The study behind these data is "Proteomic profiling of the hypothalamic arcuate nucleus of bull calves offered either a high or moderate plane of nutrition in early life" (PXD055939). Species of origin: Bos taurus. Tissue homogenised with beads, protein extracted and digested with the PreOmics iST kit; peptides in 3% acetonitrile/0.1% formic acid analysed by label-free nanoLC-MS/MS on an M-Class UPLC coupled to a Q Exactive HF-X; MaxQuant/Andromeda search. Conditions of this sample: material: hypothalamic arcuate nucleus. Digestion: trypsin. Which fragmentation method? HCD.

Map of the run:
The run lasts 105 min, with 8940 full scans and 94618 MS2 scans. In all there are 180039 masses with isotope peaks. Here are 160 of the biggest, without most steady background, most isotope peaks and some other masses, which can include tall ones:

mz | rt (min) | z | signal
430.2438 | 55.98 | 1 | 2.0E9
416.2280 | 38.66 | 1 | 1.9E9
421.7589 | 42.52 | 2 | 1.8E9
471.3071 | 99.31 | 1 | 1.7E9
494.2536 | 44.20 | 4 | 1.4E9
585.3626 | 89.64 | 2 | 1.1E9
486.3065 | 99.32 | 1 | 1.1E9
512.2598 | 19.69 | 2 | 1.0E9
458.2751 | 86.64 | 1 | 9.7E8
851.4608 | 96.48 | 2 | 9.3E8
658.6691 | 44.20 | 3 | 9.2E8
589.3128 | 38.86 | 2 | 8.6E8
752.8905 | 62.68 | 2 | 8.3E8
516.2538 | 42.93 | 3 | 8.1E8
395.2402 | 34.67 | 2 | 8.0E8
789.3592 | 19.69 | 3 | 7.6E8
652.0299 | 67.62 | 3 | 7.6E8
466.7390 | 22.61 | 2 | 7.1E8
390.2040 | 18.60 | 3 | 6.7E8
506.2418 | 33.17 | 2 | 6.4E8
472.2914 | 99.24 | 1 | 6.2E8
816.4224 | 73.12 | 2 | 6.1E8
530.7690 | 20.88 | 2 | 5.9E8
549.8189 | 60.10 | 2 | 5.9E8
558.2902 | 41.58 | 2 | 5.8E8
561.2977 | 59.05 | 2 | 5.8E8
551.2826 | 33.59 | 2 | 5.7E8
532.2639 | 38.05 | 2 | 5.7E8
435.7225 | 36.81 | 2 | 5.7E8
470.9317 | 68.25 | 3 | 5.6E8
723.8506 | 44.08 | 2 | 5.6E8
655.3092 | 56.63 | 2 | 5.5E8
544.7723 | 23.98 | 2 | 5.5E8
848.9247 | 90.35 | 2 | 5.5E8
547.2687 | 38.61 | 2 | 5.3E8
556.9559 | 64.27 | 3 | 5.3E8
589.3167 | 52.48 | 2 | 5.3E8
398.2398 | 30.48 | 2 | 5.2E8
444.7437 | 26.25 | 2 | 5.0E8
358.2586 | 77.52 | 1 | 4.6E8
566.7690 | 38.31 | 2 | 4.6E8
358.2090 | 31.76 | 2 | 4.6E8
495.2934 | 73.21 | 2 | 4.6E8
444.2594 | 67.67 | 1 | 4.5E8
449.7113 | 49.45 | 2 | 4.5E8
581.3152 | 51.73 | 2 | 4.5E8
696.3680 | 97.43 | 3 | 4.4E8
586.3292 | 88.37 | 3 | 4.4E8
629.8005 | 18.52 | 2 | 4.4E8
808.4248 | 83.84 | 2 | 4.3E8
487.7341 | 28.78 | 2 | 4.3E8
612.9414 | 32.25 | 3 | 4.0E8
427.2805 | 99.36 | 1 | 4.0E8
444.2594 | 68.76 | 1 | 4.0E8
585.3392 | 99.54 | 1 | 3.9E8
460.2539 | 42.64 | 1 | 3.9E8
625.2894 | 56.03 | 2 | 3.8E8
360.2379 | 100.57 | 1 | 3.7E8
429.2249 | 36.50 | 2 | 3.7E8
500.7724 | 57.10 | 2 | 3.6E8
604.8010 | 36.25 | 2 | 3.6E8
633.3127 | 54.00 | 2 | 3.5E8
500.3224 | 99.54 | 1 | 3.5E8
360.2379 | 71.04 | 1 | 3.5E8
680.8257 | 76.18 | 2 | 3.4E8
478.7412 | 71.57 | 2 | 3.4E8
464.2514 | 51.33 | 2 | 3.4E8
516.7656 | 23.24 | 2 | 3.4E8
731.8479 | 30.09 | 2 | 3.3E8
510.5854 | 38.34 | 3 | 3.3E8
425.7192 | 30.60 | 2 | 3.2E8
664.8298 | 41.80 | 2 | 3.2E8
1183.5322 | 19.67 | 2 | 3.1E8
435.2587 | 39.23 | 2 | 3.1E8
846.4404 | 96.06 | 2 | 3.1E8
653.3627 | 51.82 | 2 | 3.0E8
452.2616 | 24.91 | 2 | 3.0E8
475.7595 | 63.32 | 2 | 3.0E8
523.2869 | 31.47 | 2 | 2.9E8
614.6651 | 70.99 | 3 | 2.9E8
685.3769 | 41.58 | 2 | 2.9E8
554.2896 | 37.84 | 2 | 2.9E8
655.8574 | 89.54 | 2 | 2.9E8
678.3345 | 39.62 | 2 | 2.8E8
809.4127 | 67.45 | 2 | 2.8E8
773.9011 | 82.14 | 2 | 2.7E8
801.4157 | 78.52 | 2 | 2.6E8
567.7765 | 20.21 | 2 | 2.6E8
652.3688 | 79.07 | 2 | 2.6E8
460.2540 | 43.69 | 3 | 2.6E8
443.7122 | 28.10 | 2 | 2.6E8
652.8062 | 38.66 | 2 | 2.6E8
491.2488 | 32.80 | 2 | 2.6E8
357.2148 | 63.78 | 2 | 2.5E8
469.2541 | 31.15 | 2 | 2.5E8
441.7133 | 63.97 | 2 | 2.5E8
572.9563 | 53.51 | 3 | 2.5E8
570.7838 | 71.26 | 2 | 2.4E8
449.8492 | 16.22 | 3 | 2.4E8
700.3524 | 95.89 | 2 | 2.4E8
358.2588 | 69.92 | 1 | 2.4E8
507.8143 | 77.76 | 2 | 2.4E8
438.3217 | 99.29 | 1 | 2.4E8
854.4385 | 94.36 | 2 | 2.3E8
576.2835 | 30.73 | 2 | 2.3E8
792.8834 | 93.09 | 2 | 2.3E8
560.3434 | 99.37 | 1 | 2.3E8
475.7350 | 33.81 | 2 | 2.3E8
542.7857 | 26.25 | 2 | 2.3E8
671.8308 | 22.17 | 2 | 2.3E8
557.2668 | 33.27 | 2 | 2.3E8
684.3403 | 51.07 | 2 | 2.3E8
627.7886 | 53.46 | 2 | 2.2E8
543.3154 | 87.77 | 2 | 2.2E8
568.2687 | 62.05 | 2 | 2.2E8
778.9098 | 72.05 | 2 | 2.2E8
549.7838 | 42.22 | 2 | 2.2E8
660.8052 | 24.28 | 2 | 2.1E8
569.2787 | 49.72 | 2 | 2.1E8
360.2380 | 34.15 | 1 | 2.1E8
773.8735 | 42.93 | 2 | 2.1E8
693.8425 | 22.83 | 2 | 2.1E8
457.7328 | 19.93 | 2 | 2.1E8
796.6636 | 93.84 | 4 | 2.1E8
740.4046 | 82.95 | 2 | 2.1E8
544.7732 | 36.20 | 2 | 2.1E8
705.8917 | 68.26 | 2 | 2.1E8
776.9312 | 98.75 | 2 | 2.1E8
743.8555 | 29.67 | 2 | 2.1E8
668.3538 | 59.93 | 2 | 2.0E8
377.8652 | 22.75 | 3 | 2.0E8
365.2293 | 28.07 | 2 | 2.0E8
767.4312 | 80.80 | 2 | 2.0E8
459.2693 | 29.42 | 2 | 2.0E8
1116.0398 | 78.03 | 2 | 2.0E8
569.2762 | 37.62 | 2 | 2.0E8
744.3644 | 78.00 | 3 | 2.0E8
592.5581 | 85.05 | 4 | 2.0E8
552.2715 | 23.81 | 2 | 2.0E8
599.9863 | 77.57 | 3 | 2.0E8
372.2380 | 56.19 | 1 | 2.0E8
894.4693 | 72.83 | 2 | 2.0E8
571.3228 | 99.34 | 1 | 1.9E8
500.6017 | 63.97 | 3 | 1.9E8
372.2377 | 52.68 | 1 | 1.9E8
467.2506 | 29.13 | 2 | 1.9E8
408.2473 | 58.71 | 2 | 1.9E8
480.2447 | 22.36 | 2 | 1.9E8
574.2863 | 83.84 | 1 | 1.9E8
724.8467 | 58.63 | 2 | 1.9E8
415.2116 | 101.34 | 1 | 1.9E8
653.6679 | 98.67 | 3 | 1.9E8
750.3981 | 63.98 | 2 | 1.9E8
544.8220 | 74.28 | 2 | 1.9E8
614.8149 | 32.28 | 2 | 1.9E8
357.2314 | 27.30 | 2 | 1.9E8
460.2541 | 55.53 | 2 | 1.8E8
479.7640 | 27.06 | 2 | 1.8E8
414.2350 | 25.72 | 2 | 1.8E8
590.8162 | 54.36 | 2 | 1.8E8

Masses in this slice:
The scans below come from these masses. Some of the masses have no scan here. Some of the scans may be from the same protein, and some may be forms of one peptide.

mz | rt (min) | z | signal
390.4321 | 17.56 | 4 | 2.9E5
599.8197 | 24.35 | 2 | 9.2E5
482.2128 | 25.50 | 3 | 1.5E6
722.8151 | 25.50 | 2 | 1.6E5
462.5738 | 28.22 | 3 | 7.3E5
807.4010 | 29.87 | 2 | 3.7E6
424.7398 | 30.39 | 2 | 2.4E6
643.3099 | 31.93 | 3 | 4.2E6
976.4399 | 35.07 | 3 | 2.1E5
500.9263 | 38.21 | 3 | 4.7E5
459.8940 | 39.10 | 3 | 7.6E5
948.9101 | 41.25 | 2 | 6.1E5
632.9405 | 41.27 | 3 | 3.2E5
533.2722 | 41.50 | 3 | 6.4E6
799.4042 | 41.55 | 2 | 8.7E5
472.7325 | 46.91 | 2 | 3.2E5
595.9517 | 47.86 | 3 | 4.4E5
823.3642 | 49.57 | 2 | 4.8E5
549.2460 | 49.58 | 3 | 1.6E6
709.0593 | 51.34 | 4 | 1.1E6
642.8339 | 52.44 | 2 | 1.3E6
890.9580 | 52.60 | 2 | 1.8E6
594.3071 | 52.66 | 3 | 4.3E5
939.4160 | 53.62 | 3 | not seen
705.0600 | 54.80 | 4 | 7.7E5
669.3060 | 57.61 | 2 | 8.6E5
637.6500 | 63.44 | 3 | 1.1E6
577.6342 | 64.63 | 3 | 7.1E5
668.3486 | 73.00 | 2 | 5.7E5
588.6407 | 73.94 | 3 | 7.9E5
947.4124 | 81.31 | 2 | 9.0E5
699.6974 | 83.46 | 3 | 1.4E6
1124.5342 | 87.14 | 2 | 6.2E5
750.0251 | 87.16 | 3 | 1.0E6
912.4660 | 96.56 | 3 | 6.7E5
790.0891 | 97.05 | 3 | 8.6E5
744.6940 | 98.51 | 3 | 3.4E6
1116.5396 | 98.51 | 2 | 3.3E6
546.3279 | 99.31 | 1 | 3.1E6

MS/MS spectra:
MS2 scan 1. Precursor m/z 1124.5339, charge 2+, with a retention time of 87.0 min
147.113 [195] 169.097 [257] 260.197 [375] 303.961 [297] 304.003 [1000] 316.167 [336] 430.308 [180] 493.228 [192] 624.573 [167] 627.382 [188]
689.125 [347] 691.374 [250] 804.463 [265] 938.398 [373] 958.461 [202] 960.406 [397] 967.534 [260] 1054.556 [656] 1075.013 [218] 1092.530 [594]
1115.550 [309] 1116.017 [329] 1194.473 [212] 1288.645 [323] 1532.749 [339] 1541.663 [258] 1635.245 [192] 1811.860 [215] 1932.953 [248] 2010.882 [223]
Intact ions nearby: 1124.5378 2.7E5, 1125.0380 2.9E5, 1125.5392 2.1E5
Candidates, best first:
* PAFGTNQEDYASYIM(+15.99)NGIIK | 99%
From: Vesicle-fusing ATPase (NSF, A0A3Q1MR04)
Marked peaks: 147.113 y1; 169.097 b2; 260.197 y2; 316.167 b3; 430.308 y4; 627.382 y6-CH4SO; 691.374 y6; 804.463 y7; 960.406 b9; 967.534 y8; 1054.556 y9; 1092.530 precursor-CH4SO++; 1116.017 precursor-NH3++; 1288.645 y11; 1532.749 y13

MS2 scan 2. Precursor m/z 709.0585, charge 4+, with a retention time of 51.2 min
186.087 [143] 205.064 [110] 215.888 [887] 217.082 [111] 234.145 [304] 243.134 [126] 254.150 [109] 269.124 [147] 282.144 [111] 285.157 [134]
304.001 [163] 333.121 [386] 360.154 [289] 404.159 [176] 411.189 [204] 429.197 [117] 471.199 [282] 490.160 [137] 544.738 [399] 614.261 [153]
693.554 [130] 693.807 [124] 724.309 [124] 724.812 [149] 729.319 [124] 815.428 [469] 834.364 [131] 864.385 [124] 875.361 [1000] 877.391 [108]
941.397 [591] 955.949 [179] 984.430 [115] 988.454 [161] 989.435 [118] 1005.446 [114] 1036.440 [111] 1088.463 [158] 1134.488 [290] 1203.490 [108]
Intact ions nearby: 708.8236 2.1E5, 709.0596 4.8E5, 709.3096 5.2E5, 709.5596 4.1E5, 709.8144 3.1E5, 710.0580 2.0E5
Candidates, best first:
* M(+15.99)GQAGSTISNSHAQPFDFPDDHQN(+0.98)SK | 75%
* M(+15.99)GQAGSTISNSHAQPFDFPDDHQ(+0.98)NSK | 15%
The peaks do not settle the modification site.
From: Gap junction alpha-1 protein (GJA1, P18246)
Marked peaks for the first candidate: 186.087 internal GQ; 205.064 b2; 234.145 y2; 269.124 b3-CH4SO; 333.121 b3; 360.154 internal PFD; 404.159 b4; 471.199 y8++; 544.738 y9++; 693.807 b14++; 724.309 y12++; 724.812 y12++ 13C; 729.319 y6; 834.364 y23+++; 941.397 y8; 1036.440 y18++; 1088.463 y9; 1134.488 y20-H2O++; 1203.490 y10

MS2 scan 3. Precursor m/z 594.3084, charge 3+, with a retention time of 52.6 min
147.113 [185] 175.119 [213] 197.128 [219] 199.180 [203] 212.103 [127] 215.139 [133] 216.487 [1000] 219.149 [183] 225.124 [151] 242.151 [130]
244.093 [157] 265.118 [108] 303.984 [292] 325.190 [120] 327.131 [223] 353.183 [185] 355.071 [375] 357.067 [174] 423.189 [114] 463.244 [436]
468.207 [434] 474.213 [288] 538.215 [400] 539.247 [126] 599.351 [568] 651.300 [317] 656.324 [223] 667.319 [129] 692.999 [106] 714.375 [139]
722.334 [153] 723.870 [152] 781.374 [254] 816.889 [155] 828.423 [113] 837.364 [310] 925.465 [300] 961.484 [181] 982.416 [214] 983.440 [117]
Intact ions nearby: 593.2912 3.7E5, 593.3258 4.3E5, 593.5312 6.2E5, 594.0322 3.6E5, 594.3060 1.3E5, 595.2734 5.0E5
Candidates, best first:
* VGELQELSPNDPQVQK | 90%
From: Cystatin E/M (CST6, Q5DPW9)
Marked peaks: 147.113 y1; 327.131 internal PND; 463.244 y8++; 599.351 y5; 656.324 b6; 714.375 y6; 828.423 y7; 925.465 y8

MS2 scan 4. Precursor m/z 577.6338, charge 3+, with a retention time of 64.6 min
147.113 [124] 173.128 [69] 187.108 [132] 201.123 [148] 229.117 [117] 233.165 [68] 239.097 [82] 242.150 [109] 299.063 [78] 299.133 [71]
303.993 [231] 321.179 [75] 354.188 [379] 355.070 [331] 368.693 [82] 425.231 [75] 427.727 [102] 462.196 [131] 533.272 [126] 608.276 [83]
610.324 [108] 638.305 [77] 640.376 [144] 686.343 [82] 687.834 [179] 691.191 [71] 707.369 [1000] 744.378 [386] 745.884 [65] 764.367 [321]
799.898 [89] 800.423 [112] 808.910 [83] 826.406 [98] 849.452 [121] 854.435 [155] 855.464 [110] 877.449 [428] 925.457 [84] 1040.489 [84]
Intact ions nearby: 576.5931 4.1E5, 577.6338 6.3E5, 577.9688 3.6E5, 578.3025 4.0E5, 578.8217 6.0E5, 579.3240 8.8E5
Candidates, best first:
* GEVHGQVGLFPSNYVK | 90%
From: Intersectin-1 (ITSN1, E1BKY4)
Marked peaks: 147.113 y1; 201.123 internal EV-CO; 229.117 internal EV; 299.133 internal PSN; 354.188 y6++; 427.727 y7++; 462.196 internal PSNY; 608.276 b6; 610.324 y5; 707.369 y6; 764.367 b8; 849.452 a9; 854.435 y7; 877.449 b9

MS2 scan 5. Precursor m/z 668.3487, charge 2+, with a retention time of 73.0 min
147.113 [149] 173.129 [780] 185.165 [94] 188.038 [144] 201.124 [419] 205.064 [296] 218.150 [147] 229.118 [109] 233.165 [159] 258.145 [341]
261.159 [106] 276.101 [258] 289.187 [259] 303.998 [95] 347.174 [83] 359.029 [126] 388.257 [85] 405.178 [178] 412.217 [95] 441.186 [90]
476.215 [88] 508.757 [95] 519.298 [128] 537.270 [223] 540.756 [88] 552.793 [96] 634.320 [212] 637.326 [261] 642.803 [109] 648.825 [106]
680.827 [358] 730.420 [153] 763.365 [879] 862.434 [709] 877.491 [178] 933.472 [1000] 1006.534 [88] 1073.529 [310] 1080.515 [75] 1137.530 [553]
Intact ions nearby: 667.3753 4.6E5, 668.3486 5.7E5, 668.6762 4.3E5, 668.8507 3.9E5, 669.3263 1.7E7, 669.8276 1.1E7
Candidates, best first:
* DLTEFTQVVQR | 90%
From: BSD domain-containing protein 1 (BSDC1, Q3SX22)
Marked peaks: 201.124 a2; 229.118 b2; 730.420 y6; 877.491 y7; 1006.534 y8
Probable second peptide in the scan: SLGM(+15.99)AVEDMVAAK/2 at m/z 669.33, with 147.113 y1; 218.150 y2; 258.145 b3; 289.187 y3; 388.257 y4; 405.178 b4; 476.215 b5; 519.298 y5; 634.320 y6; 763.365 y7; 862.434 y8; 933.472 y9; 1137.530 y11

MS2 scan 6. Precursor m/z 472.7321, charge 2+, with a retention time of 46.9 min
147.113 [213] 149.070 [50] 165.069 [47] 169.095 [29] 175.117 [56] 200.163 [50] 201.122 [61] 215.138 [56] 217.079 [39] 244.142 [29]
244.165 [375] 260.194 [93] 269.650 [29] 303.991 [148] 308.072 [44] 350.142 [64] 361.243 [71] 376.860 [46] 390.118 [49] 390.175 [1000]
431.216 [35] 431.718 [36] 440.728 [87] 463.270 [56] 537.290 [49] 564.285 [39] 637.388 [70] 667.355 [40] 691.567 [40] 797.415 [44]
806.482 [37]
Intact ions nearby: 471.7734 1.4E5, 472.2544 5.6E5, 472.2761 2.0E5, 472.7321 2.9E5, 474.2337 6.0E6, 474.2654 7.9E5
Candidates, best first:
* M(+15.99)C(+57.02)YLTIK | 99%
From: Coatomer subunit gamma-1 (COPG1, P53620) (or a close relative)
Marked peaks: 147.113 y1; 260.194 y2; 308.072 b2; 361.243 y3; 440.728 precursor-CH4SO++; 637.388 y5; 797.415 y6

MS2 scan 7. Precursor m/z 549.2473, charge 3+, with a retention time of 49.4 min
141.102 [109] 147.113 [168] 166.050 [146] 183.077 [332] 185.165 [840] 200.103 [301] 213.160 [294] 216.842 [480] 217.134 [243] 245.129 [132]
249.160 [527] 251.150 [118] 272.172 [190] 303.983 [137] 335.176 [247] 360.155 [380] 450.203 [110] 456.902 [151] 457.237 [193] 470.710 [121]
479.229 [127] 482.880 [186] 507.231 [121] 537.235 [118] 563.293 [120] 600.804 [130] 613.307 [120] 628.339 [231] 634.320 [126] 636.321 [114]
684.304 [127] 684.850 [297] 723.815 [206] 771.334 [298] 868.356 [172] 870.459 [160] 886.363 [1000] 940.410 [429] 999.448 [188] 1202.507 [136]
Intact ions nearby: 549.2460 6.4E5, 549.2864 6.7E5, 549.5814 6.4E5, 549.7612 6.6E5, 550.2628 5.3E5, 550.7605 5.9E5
Candidates, best first:
* AQPFDFPDDHQNSK | 85%
From: Gap junction alpha-1 protein (GJA1, P18246)
Marked peaks: 147.113 y1; 183.077 b2-NH3; 200.103 b2; 470.710 y8++; 482.880 y12+++; 613.307 y5; 723.815 y12++; 940.410 y8; 1202.507 y10

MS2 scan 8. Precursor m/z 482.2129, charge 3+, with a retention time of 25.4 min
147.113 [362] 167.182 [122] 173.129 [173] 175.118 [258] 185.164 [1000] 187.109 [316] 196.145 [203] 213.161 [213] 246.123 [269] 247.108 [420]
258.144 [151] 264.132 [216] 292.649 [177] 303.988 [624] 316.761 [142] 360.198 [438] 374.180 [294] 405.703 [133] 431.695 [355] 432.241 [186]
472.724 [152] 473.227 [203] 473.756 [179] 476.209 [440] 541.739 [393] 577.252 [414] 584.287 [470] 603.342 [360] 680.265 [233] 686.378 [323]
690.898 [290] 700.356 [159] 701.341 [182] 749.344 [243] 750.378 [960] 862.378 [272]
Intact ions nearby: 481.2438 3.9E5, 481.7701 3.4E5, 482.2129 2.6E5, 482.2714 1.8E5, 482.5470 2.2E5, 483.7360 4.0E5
Candidates, best first:
* QYAGYDYSHQGR | 99%
From: Protein YIPF5 (YIPF5, Q5E9E8)
Marked peaks: 175.118 y1; 264.132 a2; 292.649 y5++; 360.198 y3; 374.180 y6++; 431.695 y7++; 476.209 precursor-H2O+++; 541.739 y9++; 577.252 y10++; 584.287 y5; 680.265 b6-H2O; 862.378 y7

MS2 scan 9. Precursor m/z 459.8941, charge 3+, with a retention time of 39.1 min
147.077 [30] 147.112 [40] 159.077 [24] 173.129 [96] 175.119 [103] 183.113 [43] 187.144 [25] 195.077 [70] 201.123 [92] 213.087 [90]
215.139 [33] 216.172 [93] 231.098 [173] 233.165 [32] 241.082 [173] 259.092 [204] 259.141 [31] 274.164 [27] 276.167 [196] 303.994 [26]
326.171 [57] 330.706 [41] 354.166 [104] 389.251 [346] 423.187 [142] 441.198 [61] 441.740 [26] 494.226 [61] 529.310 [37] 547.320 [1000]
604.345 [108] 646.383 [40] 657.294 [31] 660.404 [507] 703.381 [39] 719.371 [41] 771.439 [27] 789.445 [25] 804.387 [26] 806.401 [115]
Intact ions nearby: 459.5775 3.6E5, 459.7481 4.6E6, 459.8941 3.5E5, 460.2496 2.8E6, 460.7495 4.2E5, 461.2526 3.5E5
Candidates, best first:
* SSAISLHYAEGDK | 60%
From: Elongation factor-like GTPase 1 (EFL1, A0AAA9TE99), if the peptide is right
Marked peaks: 147.077 a2; 147.112 y1
Probable second peptide in the scan: EELSALTR/2 at m/z 459.75, with 175.119 y1; 259.092 b2; 276.167 y2; 389.251 y3; 547.320 y5; 660.404 y6; 789.445 y7

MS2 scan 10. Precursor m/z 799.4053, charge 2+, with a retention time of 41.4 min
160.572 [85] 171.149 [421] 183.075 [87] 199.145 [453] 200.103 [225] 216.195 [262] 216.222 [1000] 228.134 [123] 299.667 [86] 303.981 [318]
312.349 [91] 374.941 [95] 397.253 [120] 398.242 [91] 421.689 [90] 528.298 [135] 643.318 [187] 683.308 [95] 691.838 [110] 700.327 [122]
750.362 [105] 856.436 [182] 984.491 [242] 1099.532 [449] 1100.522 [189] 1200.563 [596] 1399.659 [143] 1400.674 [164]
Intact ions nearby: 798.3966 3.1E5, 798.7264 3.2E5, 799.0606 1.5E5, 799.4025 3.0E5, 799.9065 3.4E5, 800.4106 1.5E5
Candidates, best first:
* VVAQTDGANVDMHLK | 99%
From: Gap junction alpha-1 protein (GJA1, P18246)
Marked peaks: 171.149 a2; 199.145 b2; 200.103 internal AQ; 397.253 y3; 398.242 b4; 528.298 y4; 643.318 y5; 700.327 y13++; 856.436 y7; 984.491 y9; 1099.532 y10; 1200.563 y11; 1399.659 y13; 1400.674 y13 13C

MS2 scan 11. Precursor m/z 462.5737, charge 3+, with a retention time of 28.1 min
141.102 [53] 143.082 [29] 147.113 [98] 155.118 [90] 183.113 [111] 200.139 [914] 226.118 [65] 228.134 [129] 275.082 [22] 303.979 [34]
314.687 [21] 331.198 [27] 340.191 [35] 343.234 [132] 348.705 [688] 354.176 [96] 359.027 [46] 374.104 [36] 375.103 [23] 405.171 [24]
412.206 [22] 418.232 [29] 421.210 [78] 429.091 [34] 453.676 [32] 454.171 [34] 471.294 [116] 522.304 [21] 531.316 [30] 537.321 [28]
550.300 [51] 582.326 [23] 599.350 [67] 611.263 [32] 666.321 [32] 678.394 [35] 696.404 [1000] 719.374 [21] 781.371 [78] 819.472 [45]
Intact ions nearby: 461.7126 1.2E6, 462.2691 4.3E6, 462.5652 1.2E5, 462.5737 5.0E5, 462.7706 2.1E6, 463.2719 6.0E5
Candidates, best first:
* PYHTTTGPLSPSK | 70%
From: Gap junction alpha-1 protein (GJA1, P18246), if the peptide is right
Marked peaks: 147.113 y1; 314.687 y6++; 331.198 y3; 418.232 y4; 531.316 y5

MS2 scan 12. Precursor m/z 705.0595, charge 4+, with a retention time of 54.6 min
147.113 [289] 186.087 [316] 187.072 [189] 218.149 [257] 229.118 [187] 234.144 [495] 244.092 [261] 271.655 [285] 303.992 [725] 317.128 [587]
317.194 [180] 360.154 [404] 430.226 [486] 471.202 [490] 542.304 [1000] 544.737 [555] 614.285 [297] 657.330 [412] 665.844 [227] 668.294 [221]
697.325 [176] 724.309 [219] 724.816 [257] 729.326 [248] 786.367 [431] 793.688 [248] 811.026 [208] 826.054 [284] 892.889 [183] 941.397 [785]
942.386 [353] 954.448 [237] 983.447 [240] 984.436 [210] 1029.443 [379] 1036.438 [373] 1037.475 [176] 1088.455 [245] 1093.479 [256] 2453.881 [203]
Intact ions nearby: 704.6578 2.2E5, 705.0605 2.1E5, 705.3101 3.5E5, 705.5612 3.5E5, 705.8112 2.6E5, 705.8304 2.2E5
Candidates, best first:
* MGQAGSTISNSHAQPFDFPDDHQN(+0.98)SK | 80%
* MGQAGSTISNSHAQPFDFPDDHQ(+0.98)NSK | 10%
The peaks do not settle the modification site.
From: Gap junction alpha-1 protein (GJA1, P18246)
Marked peaks for the first candidate: 147.113 y1; 234.144 y2; 317.128 b3; 360.154 internal PFD; 471.202 y8++; 544.737 y9++; 614.285 y5; 724.309 y12++; 724.816 y12++ 13C; 729.326 y6; 941.397 y8; 1036.438 y18++; 1088.455 y9; 1093.479 b21-H2O++

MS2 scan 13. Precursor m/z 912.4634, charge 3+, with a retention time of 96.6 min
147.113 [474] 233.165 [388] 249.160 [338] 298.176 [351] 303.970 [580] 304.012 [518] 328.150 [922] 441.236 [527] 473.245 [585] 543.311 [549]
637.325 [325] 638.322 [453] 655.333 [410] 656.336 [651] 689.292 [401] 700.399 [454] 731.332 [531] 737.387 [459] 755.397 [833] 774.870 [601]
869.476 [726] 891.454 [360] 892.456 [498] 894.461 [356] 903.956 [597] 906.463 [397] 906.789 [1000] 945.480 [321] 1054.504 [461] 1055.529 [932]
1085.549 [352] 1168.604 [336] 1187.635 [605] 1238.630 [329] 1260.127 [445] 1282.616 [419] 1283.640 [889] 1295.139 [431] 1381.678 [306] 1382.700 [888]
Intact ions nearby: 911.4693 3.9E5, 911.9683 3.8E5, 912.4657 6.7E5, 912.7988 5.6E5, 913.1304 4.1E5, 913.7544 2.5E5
Candidates, best first:
* FLALLREEGASPLDYDHELFSNAK | 60%
From: Vesicle-fusing ATPase (NSF, A0A3Q1MR04), if the peptide is right
Marked peaks: 147.113 y1; 233.165 a2; 298.176 internal SPL; 473.245 y8++; 774.870 y13++; 906.463 precursor-H2O+++; 906.789 precursor-NH3+++; 945.480 y8; 1085.549 b19++; 1187.635 b11; 1295.139 b23++
Probable second peptide in the scan: TPEIVDLYSNFPIGEK/2 at m/z 911.47, with 328.150 b3; 441.236 b4; 543.311 y5; 655.333 b6; 891.454 y8

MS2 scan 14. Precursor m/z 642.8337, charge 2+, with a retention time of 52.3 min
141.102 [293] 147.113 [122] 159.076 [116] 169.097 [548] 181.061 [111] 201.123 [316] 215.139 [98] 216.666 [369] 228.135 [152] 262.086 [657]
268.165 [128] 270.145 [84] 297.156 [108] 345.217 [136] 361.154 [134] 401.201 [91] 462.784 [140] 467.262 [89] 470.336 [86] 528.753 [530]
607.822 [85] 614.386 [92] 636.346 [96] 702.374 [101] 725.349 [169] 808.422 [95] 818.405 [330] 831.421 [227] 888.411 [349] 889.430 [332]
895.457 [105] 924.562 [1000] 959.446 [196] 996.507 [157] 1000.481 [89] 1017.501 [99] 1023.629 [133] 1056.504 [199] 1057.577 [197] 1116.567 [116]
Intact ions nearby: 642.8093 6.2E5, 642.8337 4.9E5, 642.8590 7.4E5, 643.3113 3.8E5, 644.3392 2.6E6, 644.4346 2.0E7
Candidates, best first:
* PAVQAPWSTAEK | 85%
From: Intersectin-1 (ITSN1, E1BKY4)
Marked peaks: 141.102 a2; 147.113 y1; 169.097 b2; 268.165 b3; 297.156 internal QAP; 467.262 b5; 818.405 y7; 1000.481 y9-NH3; 1017.501 y9; 1116.567 y10

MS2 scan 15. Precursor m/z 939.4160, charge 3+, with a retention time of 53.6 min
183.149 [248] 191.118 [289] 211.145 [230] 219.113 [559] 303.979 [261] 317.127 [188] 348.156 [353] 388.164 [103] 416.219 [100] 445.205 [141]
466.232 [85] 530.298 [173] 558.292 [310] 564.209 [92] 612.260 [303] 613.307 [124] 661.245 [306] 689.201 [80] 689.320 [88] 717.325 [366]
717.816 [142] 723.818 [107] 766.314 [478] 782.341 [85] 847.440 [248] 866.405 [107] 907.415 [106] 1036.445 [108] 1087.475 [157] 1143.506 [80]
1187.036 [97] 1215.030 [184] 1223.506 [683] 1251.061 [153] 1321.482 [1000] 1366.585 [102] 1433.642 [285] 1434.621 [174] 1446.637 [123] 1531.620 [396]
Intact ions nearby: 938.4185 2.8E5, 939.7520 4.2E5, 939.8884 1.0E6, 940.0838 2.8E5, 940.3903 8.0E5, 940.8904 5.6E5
Candidates, best first:
* MGQAGSTISNSHAQPFDFPDDHQNSK | 60%
From: Gap junction alpha-1 protein (GJA1, P18246), if the peptide is right
Marked peaks: 317.127 b3; 388.164 b4; 613.307 y5; 723.818 y12++; 1036.445 b20-NH3++; 1087.475 y9; 1215.030 y22++; 1446.637 y12

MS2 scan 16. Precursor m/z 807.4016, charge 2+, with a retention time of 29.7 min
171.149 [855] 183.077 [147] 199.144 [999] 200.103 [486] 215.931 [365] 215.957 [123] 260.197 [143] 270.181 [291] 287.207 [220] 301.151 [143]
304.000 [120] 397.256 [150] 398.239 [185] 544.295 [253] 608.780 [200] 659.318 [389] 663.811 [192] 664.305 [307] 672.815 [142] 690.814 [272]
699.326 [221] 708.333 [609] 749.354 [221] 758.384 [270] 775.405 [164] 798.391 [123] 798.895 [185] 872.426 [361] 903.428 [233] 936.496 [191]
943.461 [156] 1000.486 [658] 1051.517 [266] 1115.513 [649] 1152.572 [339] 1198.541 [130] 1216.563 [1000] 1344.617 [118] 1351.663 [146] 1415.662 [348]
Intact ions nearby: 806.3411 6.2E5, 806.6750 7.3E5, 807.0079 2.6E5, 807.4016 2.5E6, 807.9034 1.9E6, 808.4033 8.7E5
Against scan 10, the neutral mass is about 15.99 Da heavier. Recurring here: that scan's b2, b4 and y3. Shifted by that mass: that scan's y4 to 544.295, y5 to 659.318, y7 to 872.426, y9 to 1000.486, y10 to 1115.513.
Candidates, best first:
* VVAQTDGANVDM(+15.99)HLK | 99%
From: Gap junction alpha-1 protein (GJA1, P18246)
Marked peaks: 171.149 a2; 199.144 b2; 200.103 internal AQ; 260.197 y2; 270.181 b3; 301.151 internal AQT; 397.256 y3; 398.239 b4; 544.295 y4; 608.780 y11++; 659.318 y5; 663.811 y12-H2O++; 664.305 y12-NH3++; 672.815 y12++; 699.326 y13-H2O++; 708.333 y13++; 749.354 y14-NH3++; 758.384 y6; 775.405 precursor-CH4SO++; 798.391 precursor-H2O++; 798.895 precursor-NH3++; 872.426 y7; 943.461 y8; 1000.486 y9; 1051.517 y10-CH4SO; 1115.513 y10; 1198.541 y11-H2O; 1216.563 y11; 1344.617 y12; 1351.663 y13-CH4SO; 1415.662 y13

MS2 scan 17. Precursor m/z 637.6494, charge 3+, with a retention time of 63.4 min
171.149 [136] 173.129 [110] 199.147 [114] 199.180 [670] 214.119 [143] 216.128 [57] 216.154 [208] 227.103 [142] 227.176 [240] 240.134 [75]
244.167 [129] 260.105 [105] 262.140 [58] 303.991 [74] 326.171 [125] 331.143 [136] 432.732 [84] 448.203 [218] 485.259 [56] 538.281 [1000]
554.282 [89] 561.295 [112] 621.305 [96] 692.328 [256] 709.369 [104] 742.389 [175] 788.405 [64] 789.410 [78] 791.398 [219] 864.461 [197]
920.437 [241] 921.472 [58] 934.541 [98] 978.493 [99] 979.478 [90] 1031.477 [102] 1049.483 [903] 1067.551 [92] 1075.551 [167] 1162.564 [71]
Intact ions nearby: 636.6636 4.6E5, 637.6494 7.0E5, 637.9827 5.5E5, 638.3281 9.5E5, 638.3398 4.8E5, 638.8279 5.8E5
Candidates, best first:
* VC(+57.02)AYPEVIDPSAHDIPK | 90%
From: WD repeat domain 47 (WDR47, A0AAA9TQT5)
Marked peaks: 244.167 y2; 260.105 b2; 326.171 internal PEV; 331.143 b3; 432.732 y8++; 538.281 y10-NH3++; 554.282 internal PEVID; 709.369 y13++; 864.461 y8; 979.478 y9; 1075.551 y10-NH3
Probable second peptide in the scan: LIEEVMIGEDK/2 at m/z 638.33, with 227.176 b2; 262.140 y2; 448.203 y4; 485.259 b4; 692.328 y6; 791.398 y7; 920.437 y8; 1049.483 y9; 1162.564 y10

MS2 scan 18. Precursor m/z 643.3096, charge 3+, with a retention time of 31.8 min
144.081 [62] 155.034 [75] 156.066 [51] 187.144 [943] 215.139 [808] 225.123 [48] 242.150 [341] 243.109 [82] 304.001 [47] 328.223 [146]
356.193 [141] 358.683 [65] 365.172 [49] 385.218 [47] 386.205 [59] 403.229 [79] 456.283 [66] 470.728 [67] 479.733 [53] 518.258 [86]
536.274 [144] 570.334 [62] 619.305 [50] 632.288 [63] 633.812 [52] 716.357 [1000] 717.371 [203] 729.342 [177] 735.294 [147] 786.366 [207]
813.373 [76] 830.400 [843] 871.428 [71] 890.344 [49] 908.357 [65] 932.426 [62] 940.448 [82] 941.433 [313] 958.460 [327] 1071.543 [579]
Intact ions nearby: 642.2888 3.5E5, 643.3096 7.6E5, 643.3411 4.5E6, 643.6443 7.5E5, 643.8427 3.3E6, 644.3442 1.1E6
Candidates, best first:
* GEP(+15.99)GPHGVQGPIGPP(+15.99)GEEGK | 35%
From: Collagen type V alpha 2 chain (COL5A2, F1N2Y2), if the peptide is right
Marked peaks: 365.172 y7++; 518.258 y11-H2O++; 632.288 y6; 729.342 y7; 786.366 y8; 871.428 y18++; 932.426 b10

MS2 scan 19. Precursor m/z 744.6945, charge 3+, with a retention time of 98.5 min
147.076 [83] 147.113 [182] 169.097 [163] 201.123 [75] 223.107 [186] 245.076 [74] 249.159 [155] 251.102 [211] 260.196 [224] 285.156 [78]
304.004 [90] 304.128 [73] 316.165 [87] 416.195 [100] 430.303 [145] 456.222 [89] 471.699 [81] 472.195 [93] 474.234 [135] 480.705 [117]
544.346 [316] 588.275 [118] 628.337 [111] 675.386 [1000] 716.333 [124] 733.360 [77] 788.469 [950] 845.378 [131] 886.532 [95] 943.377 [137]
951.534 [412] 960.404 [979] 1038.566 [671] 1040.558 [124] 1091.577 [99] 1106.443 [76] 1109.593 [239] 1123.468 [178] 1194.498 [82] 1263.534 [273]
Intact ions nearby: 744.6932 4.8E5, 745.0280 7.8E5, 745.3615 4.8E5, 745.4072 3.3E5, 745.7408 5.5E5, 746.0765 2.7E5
Relative to scan 1, this peptide measures about 15.99 Da lighter. Recurring here: that scan's b2, b3, b9, y1, y2 and y4. Shifted by that mass: scan 1's y6 to 675.386, y7 to 788.469, y8 to 951.534, y9 to 1038.566.
Candidates, best first:
* PAFGTNQEDYASYIMNGIIK | 99%
From: Vesicle-fusing ATPase (NSF, A0A3Q1MR04)
Marked peaks: 147.113 y1; 169.097 b2; 223.107 internal SY-CO; 245.076 internal ED; 251.102 internal SY; 260.196 y2; 285.156 internal NGI; 316.165 b3; 416.195 internal IMNG; 430.303 y4; 456.222 b5-H2O; 474.234 b5; 544.346 y5; 588.275 b6; 675.386 y6; 716.333 b7; 788.469 y7; 845.378 b8; 943.377 b9-NH3; 951.534 y8; 960.404 b9; 1038.566 y9; 1106.443 b10-NH3; 1109.593 y10; 1123.468 b10; 1194.498 b11; 1263.534 b12-H2O

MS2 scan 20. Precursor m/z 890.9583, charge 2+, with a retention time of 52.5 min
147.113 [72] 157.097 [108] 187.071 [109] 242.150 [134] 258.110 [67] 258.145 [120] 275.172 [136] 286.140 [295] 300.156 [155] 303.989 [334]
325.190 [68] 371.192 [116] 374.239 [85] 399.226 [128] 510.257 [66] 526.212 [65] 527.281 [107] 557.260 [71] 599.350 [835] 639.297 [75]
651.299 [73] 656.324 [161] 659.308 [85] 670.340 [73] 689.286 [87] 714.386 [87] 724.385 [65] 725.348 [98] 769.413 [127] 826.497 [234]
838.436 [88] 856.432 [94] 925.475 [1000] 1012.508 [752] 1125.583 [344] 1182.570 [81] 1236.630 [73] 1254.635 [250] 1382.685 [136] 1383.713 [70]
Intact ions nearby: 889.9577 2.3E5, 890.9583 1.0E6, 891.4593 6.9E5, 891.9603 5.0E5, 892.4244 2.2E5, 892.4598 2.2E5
The same neutral mass as scan 3, in a different charge state and at about the same time. The peaks in common include that scan's b6, y1, y5, y6 and y8.
Candidates, best first:
* VGELQELSPNDPQVQK | 99%
From: Cystatin E/M (CST6, Q5DPW9)
Marked peaks: 147.113 y1; 157.097 b2; 187.071 internal GE; 242.150 internal LQ; 258.110 internal QE; 258.145 a3; 275.172 y2; 286.140 b3; 300.156 internal GEL; 371.192 internal ELQ; 374.239 y3; 399.226 b4; 510.257 b5-NH3; 527.281 b5; 599.350 y5; 639.297 b6-NH3; 656.324 b6; 714.386 y6; 769.413 b7; 838.436 b8-H2O; 856.432 b8; 925.475 y8; 1012.508 y9; 1125.583 y10; 1182.570 b11; 1236.630 y11-H2O; 1254.635 y11; 1382.685 y12

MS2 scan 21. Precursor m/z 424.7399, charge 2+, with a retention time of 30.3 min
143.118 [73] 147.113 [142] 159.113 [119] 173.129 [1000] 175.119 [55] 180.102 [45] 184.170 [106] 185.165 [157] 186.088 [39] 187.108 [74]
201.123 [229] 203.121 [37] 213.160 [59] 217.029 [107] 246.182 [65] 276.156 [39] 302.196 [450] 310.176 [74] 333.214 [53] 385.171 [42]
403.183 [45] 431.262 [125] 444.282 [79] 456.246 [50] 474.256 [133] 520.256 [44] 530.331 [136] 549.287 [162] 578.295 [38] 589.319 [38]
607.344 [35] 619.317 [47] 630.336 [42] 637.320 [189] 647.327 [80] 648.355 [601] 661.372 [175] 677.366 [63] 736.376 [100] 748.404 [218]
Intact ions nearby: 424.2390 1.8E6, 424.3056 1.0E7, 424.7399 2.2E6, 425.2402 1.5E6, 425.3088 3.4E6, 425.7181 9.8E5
Candidates, best first:
* SIVTDSVK | 99%
From: Importin 9 (IPO9, G5E567)
Marked peaks: 147.113 y1; 159.113 internal SV-CO; 173.129 a2; 185.165 internal IV-CO; 187.108 internal SV; 201.123 b2; 213.160 internal IV; 246.182 y2; 333.214 y3; 403.183 internal VTDS; 549.287 y5; 648.355 y6

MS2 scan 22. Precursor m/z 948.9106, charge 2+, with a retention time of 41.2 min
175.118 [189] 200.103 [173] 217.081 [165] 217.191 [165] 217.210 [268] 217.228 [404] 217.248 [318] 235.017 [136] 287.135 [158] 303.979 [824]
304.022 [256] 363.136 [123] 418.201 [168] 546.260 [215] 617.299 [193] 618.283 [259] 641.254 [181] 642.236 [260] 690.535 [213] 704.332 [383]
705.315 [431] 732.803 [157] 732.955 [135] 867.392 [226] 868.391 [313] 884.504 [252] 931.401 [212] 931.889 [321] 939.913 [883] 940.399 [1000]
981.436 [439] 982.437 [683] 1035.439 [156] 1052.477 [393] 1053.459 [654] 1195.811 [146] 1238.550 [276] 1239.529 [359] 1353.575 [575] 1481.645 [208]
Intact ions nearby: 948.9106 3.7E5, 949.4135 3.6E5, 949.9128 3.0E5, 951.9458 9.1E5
Candidates, best first:
* QASEQN(+0.98)WANYSAEQNR | 95%
From: Gap junction alpha-1 protein (GJA1, P18246)
Marked peaks: 175.118 y1; 200.103 b2; 217.081 internal SE; 287.135 b3; 546.260 y4; 617.299 y5; 641.254 b6-H2O; 642.236 b6-NH3; 704.332 y6; 732.803 y12-NH3++; 867.392 y7; 939.913 precursor-H2O++; 940.399 precursor-NH3++; 981.436 y8; 1035.439 y9-NH3; 1052.477 y9; 1238.550 y10; 1353.575 y11; 1481.645 y12

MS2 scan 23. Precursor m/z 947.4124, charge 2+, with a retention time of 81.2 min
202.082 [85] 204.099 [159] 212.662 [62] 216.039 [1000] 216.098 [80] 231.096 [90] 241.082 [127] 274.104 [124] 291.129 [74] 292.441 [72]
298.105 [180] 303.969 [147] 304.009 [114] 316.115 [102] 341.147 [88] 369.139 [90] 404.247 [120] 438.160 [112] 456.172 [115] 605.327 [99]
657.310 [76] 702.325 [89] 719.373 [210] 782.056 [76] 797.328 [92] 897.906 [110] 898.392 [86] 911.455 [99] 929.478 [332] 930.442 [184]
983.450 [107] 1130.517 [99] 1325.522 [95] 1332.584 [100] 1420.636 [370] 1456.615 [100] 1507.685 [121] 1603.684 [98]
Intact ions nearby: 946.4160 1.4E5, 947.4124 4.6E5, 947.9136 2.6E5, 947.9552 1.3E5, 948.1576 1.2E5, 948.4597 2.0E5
Candidates, best first:
* EEGASPLDYDHELFSNA | 90%
From: Vesicle-fusing ATPase (NSF, A0A3Q1MR04)
Marked peaks: 204.099 y2; 216.098 internal GAS; 231.096 a2; 241.082 b2-H2O; 274.104 y3-NH3; 291.129 y3; 298.105 b3-H2O; 316.115 b3; 369.139 b4-H2O; 456.172 b5-H2O; 1325.522 b12-H2O; 1420.636 y12; 1456.615 b13; 1507.685 y13; 1603.684 b14

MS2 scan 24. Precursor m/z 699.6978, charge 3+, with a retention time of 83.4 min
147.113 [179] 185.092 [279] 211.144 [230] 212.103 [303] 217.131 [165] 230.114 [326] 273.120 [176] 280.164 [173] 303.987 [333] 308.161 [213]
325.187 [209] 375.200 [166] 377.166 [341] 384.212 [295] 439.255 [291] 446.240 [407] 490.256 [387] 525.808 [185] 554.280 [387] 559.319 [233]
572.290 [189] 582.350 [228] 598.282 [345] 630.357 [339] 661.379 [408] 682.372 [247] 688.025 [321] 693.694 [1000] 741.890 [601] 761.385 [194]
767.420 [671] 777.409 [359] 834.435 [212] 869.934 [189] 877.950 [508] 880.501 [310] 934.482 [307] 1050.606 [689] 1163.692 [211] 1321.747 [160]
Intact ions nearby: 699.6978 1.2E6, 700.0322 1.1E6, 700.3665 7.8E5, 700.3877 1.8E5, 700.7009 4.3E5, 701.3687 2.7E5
Candidates, best first:
* QTISN(+0.98)AC(+57.02)GTIGLIHAIANNK | 40%
From: Ubiquitin carboxyl-terminal hydrolase isozyme L3 (UCHL3, Q2TBG8), if the peptide is right
Marked peaks: 147.113 y1; 212.103 b2-H2O; 230.114 b2; 280.164 y5++; 325.187 b3-H2O; 375.200 y3; 384.212 y7++; 446.240 y4; 525.808 y10++; 559.319 y5; 582.350 y11++; 598.282 b6-H2O; 630.357 y6; 661.379 y13++; 693.694 precursor-H2O+++; 767.420 y7; 834.435 y16++; 877.950 y17++; 880.501 y8; 934.482 y18++; 1050.606 y10; 1163.692 y11; 1321.747 y13

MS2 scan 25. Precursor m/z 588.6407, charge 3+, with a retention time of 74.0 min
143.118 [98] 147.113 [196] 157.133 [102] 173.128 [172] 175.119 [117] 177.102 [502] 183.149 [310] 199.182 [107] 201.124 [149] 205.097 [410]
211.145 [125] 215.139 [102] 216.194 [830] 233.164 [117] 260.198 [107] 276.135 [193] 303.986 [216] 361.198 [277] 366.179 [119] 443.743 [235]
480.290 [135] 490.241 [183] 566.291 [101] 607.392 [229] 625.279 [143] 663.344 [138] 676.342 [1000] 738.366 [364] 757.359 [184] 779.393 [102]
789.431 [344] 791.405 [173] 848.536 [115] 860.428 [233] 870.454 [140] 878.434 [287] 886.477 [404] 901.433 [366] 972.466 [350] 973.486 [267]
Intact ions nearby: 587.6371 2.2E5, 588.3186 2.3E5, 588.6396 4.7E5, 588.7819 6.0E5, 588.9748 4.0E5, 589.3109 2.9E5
Candidates, best first:
* VEHPSLQSPISVEWR | 99%
From: MHC class II (BoLA-DQB, Q30311)
Marked peaks: 175.119 y1; 201.124 a2; 361.198 y2; 366.179 b3; 443.743 y7++; 490.241 y3; 663.344 b6; 676.342 y5; 789.431 y6; 791.405 b7; 860.428 b8-H2O; 878.434 b8; 886.477 y7
Probable second peptide in the scan: GFAYIEFSDK/2 at m/z 588.78, with 147.113 y1; 205.097 b2; 276.135 b3; 625.279 y5; 738.366 y6; 901.433 y7; 972.466 y8

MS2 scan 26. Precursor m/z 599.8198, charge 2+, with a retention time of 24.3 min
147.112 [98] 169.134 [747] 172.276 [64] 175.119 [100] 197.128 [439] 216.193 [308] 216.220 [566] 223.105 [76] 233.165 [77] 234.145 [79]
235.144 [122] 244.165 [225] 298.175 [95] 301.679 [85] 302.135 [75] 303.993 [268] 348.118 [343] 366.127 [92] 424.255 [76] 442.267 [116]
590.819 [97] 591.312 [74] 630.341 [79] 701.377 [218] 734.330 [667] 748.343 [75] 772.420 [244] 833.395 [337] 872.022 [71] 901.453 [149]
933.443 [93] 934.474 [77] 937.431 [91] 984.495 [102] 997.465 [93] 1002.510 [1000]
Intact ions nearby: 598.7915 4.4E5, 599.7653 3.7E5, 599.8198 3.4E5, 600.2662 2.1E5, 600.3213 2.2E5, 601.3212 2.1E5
Candidates, best first:
* PVTEAASTPTPK | 99%
From: Intersectin-1 (ITSN1, E1BKY4)
Marked peaks: 147.112 y1; 169.134 a2; 197.128 b2; 244.165 y2; 298.175 b3; 302.135 internal TEA; 424.255 y4-H2O; 442.267 y4; 590.819 precursor-H2O++; 591.312 precursor-NH3++; 630.341 y6; 701.377 y7; 772.420 y8; 901.453 y9; 984.495 y10-H2O; 1002.510 y10

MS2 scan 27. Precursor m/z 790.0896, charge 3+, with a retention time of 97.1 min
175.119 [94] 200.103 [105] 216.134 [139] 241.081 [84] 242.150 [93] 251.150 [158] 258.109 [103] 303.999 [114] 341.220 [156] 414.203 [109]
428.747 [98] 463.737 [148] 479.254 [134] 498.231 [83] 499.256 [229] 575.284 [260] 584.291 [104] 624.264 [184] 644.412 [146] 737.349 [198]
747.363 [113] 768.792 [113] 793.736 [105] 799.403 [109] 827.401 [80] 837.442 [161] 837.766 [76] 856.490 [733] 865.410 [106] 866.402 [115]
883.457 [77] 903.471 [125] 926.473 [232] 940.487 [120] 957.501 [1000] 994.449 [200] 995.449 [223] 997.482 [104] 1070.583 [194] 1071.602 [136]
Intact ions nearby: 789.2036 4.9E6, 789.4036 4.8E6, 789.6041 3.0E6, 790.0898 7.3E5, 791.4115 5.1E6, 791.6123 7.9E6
Candidates, best first:
* QDRDIQAVATSLLPLTEDNLR | 90%
From: Shiftless antiviral inhibitor of ribosomal frameshifting protein homolog (SHFL, Q32L09)
Marked peaks: 175.119 y1; 242.150 internal AVA; 414.203 b7++; 463.737 b8++; 479.254 y8++; 499.256 b9++; 584.291 b11-H2O++; 747.363 y6; 799.403 a7; 827.401 b7; 926.473 b8; 957.501 y8; 1070.583 y9

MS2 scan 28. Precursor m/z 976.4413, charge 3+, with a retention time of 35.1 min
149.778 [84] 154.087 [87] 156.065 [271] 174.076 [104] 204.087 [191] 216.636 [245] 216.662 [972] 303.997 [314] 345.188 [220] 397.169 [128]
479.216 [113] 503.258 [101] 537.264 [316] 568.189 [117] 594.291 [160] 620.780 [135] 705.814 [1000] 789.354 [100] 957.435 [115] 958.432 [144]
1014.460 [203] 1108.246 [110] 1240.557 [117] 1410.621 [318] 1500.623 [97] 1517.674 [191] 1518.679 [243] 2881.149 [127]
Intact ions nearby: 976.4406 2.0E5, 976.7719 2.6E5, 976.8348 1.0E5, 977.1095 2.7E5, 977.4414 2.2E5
Candidates, best first:
* GP(+15.99)P(+15.99)GPVGP(+15.99)P(+15.99)GSNGPVGEP(+15.99)GPEGPAGNDGTP(+15.99)GR | 10%
* GPP(+15.99)GP(+15.99)VGP(+15.99)P(+15.99)GSNGPVGEP(+15.99)GPEGPAGNDGTP(+15.99)GR | 10%
* GP(+15.99)P(+15.99)GPVGPP(+15.99)GSNGP(+15.99)VGEP(+15.99)GPEGPAGNDGTP(+15.99)GR | 10%
The peaks do not settle the modification site.
From: Collagen type V alpha 2 chain (COL5A2, F1N2Y2), if the peptide is right
Marked peaks for the first candidate: 345.188 y3; 397.169 internal EP(+15.99)GP; 479.216 y10++; 503.258 y5; 537.264 b6; 594.291 b7; 620.780 y13++; 705.814 y15++; 789.354 y8; 957.435 y10; 1014.460 y11; 1240.557 y13; 1410.621 y15; 1517.674 b17; 1518.679 b17 13C

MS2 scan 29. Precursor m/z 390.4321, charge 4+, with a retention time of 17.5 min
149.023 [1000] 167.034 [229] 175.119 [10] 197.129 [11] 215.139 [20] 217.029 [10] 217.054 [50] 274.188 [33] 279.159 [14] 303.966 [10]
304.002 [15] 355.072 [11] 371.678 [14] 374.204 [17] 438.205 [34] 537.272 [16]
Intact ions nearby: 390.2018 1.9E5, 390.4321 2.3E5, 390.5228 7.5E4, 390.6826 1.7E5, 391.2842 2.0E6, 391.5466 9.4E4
Candidates, best first: no reliable match

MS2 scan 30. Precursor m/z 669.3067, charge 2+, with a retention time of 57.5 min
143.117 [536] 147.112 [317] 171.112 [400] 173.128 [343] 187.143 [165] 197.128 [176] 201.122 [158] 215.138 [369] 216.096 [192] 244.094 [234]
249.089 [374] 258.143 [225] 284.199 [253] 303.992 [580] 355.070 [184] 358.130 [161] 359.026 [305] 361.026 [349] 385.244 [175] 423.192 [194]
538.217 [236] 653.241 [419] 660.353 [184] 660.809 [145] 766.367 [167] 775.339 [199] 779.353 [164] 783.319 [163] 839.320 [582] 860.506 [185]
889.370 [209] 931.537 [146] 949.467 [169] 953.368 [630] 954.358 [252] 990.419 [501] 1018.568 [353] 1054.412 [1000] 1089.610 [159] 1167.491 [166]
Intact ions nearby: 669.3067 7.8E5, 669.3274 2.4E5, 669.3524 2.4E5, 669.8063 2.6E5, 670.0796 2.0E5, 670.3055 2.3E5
Candidates, best first:
* GIITNWDDM(+15.99)EK | 99%
From: Actin, alpha cardiac muscle 1 (ACTC1, Q3ZC07) (or a close relative)
Marked peaks: 143.117 a2; 147.112 y1; 171.112 b2; 187.143 internal IT-CO; 197.128 internal IT-H2O; 215.138 internal IT; 216.096 internal TN; 258.143 y2-H2O; 284.199 b3; 385.244 b4; 423.192 y3; 538.217 y4; 653.241 y5; 839.320 y6; 889.370 y7-CH4SO; 953.368 y7; 990.419 y8-CH4SO; 1054.412 y8; 1167.491 y9

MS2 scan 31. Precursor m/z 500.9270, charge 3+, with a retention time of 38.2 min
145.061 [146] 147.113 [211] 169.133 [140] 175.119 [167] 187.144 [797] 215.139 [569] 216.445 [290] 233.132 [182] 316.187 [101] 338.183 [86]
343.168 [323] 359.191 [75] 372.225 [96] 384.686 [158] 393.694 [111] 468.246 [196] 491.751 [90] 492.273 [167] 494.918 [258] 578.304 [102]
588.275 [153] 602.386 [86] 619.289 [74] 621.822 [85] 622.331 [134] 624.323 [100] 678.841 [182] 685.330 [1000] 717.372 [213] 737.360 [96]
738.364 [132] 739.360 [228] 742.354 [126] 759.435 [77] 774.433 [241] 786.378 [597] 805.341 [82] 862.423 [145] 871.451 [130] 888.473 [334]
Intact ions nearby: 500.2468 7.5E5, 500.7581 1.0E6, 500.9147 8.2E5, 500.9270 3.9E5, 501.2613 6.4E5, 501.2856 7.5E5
Candidates, best first:
* QQLRDQLDEVEK | 45%
From: Intersectin-1 (ITSN1, E1BKY4), if the peptide is right
Marked peaks: 147.113 y1; 494.918 precursor-H2O+++; 619.289 y5

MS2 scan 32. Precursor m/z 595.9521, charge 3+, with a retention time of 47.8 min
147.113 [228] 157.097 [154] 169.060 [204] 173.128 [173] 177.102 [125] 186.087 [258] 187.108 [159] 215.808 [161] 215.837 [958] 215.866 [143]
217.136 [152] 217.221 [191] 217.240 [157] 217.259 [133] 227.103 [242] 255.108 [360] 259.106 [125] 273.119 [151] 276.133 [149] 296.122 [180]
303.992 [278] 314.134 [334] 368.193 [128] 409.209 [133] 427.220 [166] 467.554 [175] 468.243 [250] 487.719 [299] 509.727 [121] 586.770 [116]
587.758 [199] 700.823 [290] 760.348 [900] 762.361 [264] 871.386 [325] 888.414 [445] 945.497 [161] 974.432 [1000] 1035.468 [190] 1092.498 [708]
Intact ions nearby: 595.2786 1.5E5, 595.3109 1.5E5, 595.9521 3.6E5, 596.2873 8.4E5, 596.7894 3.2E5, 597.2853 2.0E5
Candidates, best first:
* GQSLPESIPDGEHYTR | 90%
From: Solute carrier family 22 member 23 (SLC22A23, A0A3Q1LU89)
Marked peaks: 169.060 b2-NH3; 186.087 b2; 255.108 b3-H2O; 273.119 b3; 296.122 internal PES-H2O; 314.134 internal PES; 368.193 b4-H2O; 427.220 internal SLPE; 487.719 y8++; 700.823 y12++; 974.432 y8

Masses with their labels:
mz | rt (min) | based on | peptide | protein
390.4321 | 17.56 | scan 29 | not assigned | -
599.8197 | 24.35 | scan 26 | PVTEAASTPTPK | ITSN1
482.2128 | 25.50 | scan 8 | QYAGYDYSHQGR | YIPF5
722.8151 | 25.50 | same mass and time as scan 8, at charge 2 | QYAGYDYSHQGR | YIPF5
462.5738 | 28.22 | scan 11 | PYHTTTGPLSPSK (uncertain) | GJA1, if the peptide is right
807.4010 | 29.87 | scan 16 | VVAQTDGANVDM(+15.99)HLK | GJA1
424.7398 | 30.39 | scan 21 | SIVTDSVK | IPO9
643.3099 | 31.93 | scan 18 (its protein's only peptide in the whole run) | GEP(+15.99)GPHGVQGPIGPP(+15.99)GEEGK (only a guess) | COL5A2, if the peptide is right (rests on one peptide)
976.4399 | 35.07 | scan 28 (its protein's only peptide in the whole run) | GP(+15.99)P(+15.99)GPVGP(+15.99)P(+15.99)GSNGPVGEP(+15.99)GPEGPAGNDGTP(+15.99)GR (only a guess) | COL5A2, if the peptide is right (rests on one peptide)
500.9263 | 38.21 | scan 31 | QQLRDQLDEVEK (only a guess) | ITSN1, if the peptide is right
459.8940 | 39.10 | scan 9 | SSAISLHYAEGDK (uncertain) | EFL1, if the peptide is right
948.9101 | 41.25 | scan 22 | QASEQN(+0.98)WANYSAEQNR | GJA1
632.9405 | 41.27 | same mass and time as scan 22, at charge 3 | QASEQN(+0.98)WANYSAEQNR | GJA1
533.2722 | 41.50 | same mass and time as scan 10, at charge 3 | VVAQTDGANVDMHLK | GJA1
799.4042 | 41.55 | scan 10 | VVAQTDGANVDMHLK | GJA1
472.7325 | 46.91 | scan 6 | M(+15.99)C(+57.02)YLTIK | COPG1 (or a close relative)
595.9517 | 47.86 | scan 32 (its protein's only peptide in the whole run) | GQSLPESIPDGEHYTR | SLC22A23 (rests on one peptide)
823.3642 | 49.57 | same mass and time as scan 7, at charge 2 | AQPFDFPDDHQNSK | GJA1
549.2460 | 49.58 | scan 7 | AQPFDFPDDHQNSK | GJA1
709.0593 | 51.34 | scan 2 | M(+15.99)GQAGSTISNSHAQPFDFPDDHQN(+0.98)SK (site uncertain) | GJA1
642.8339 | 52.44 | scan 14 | PAVQAPWSTAEK | ITSN1
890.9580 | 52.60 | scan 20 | VGELQELSPNDPQVQK | CST6
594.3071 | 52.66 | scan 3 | VGELQELSPNDPQVQK | CST6
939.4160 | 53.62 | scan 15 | MGQAGSTISNSHAQPFDFPDDHQNSK (uncertain) | GJA1, if the peptide is right
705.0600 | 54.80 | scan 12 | MGQAGSTISNSHAQPFDFPDDHQN(+0.98)SK (site uncertain) | GJA1
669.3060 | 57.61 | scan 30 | GIITNWDDM(+15.99)EK | ACTC1 (or a close relative)
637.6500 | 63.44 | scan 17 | VC(+57.02)AYPEVIDPSAHDIPK | WDR47
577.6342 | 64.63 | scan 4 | GEVHGQVGLFPSNYVK | ITSN1
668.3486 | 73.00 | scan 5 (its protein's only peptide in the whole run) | DLTEFTQVVQR | BSDC1 (rests on one peptide)
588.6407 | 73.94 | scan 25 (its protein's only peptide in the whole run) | VEHPSLQSPISVEWR | BoLA-DQB (rests on one peptide)
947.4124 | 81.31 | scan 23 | EEGASPLDYDHELFSNA | NSF
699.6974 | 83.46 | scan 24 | QTISN(+0.98)AC(+57.02)GTIGLIHAIANNK (only a guess) | UCHL3, if the peptide is right
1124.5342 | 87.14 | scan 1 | PAFGTNQEDYASYIM(+15.99)NGIIK | NSF
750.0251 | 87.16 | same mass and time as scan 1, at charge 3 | PAFGTNQEDYASYIM(+15.99)NGIIK | NSF
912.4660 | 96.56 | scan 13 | FLALLREEGASPLDYDHELFSNAK (uncertain) | NSF, if the peptide is right
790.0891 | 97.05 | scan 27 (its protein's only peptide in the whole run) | QDRDIQAVATSLLPLTEDNLR | SHFL (rests on one peptide)
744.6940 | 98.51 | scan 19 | PAFGTNQEDYASYIMNGIIK | NSF
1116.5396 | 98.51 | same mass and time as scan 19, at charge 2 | PAFGTNQEDYASYIMNGIIK | NSF
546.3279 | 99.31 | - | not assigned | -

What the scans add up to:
- Scans 1, 19 and 23: 2 peptides of Vesicle-fusing ATPase (NSF, A0A3Q1MR04). These scans cover residues 490-509 and 735-751 of its 752 residues. Scan 13 may belong here too.
- Scans 2, 7, 10, 12, 16 and 22: 4 peptides of Gap junction alpha-1 protein (GJA1, P18246). These scans cover residues 115-129 and 305-346 of its 383 residues. Scans 11 and 15 may belong here too.
- Scans 4, 14 and 26: 3 peptides of Intersectin-1 (ITSN1, E1BKY4). These scans cover residues 718-729, 810-821 and 1190-1205 of its 1716 residues. Scan 31 may belong here too.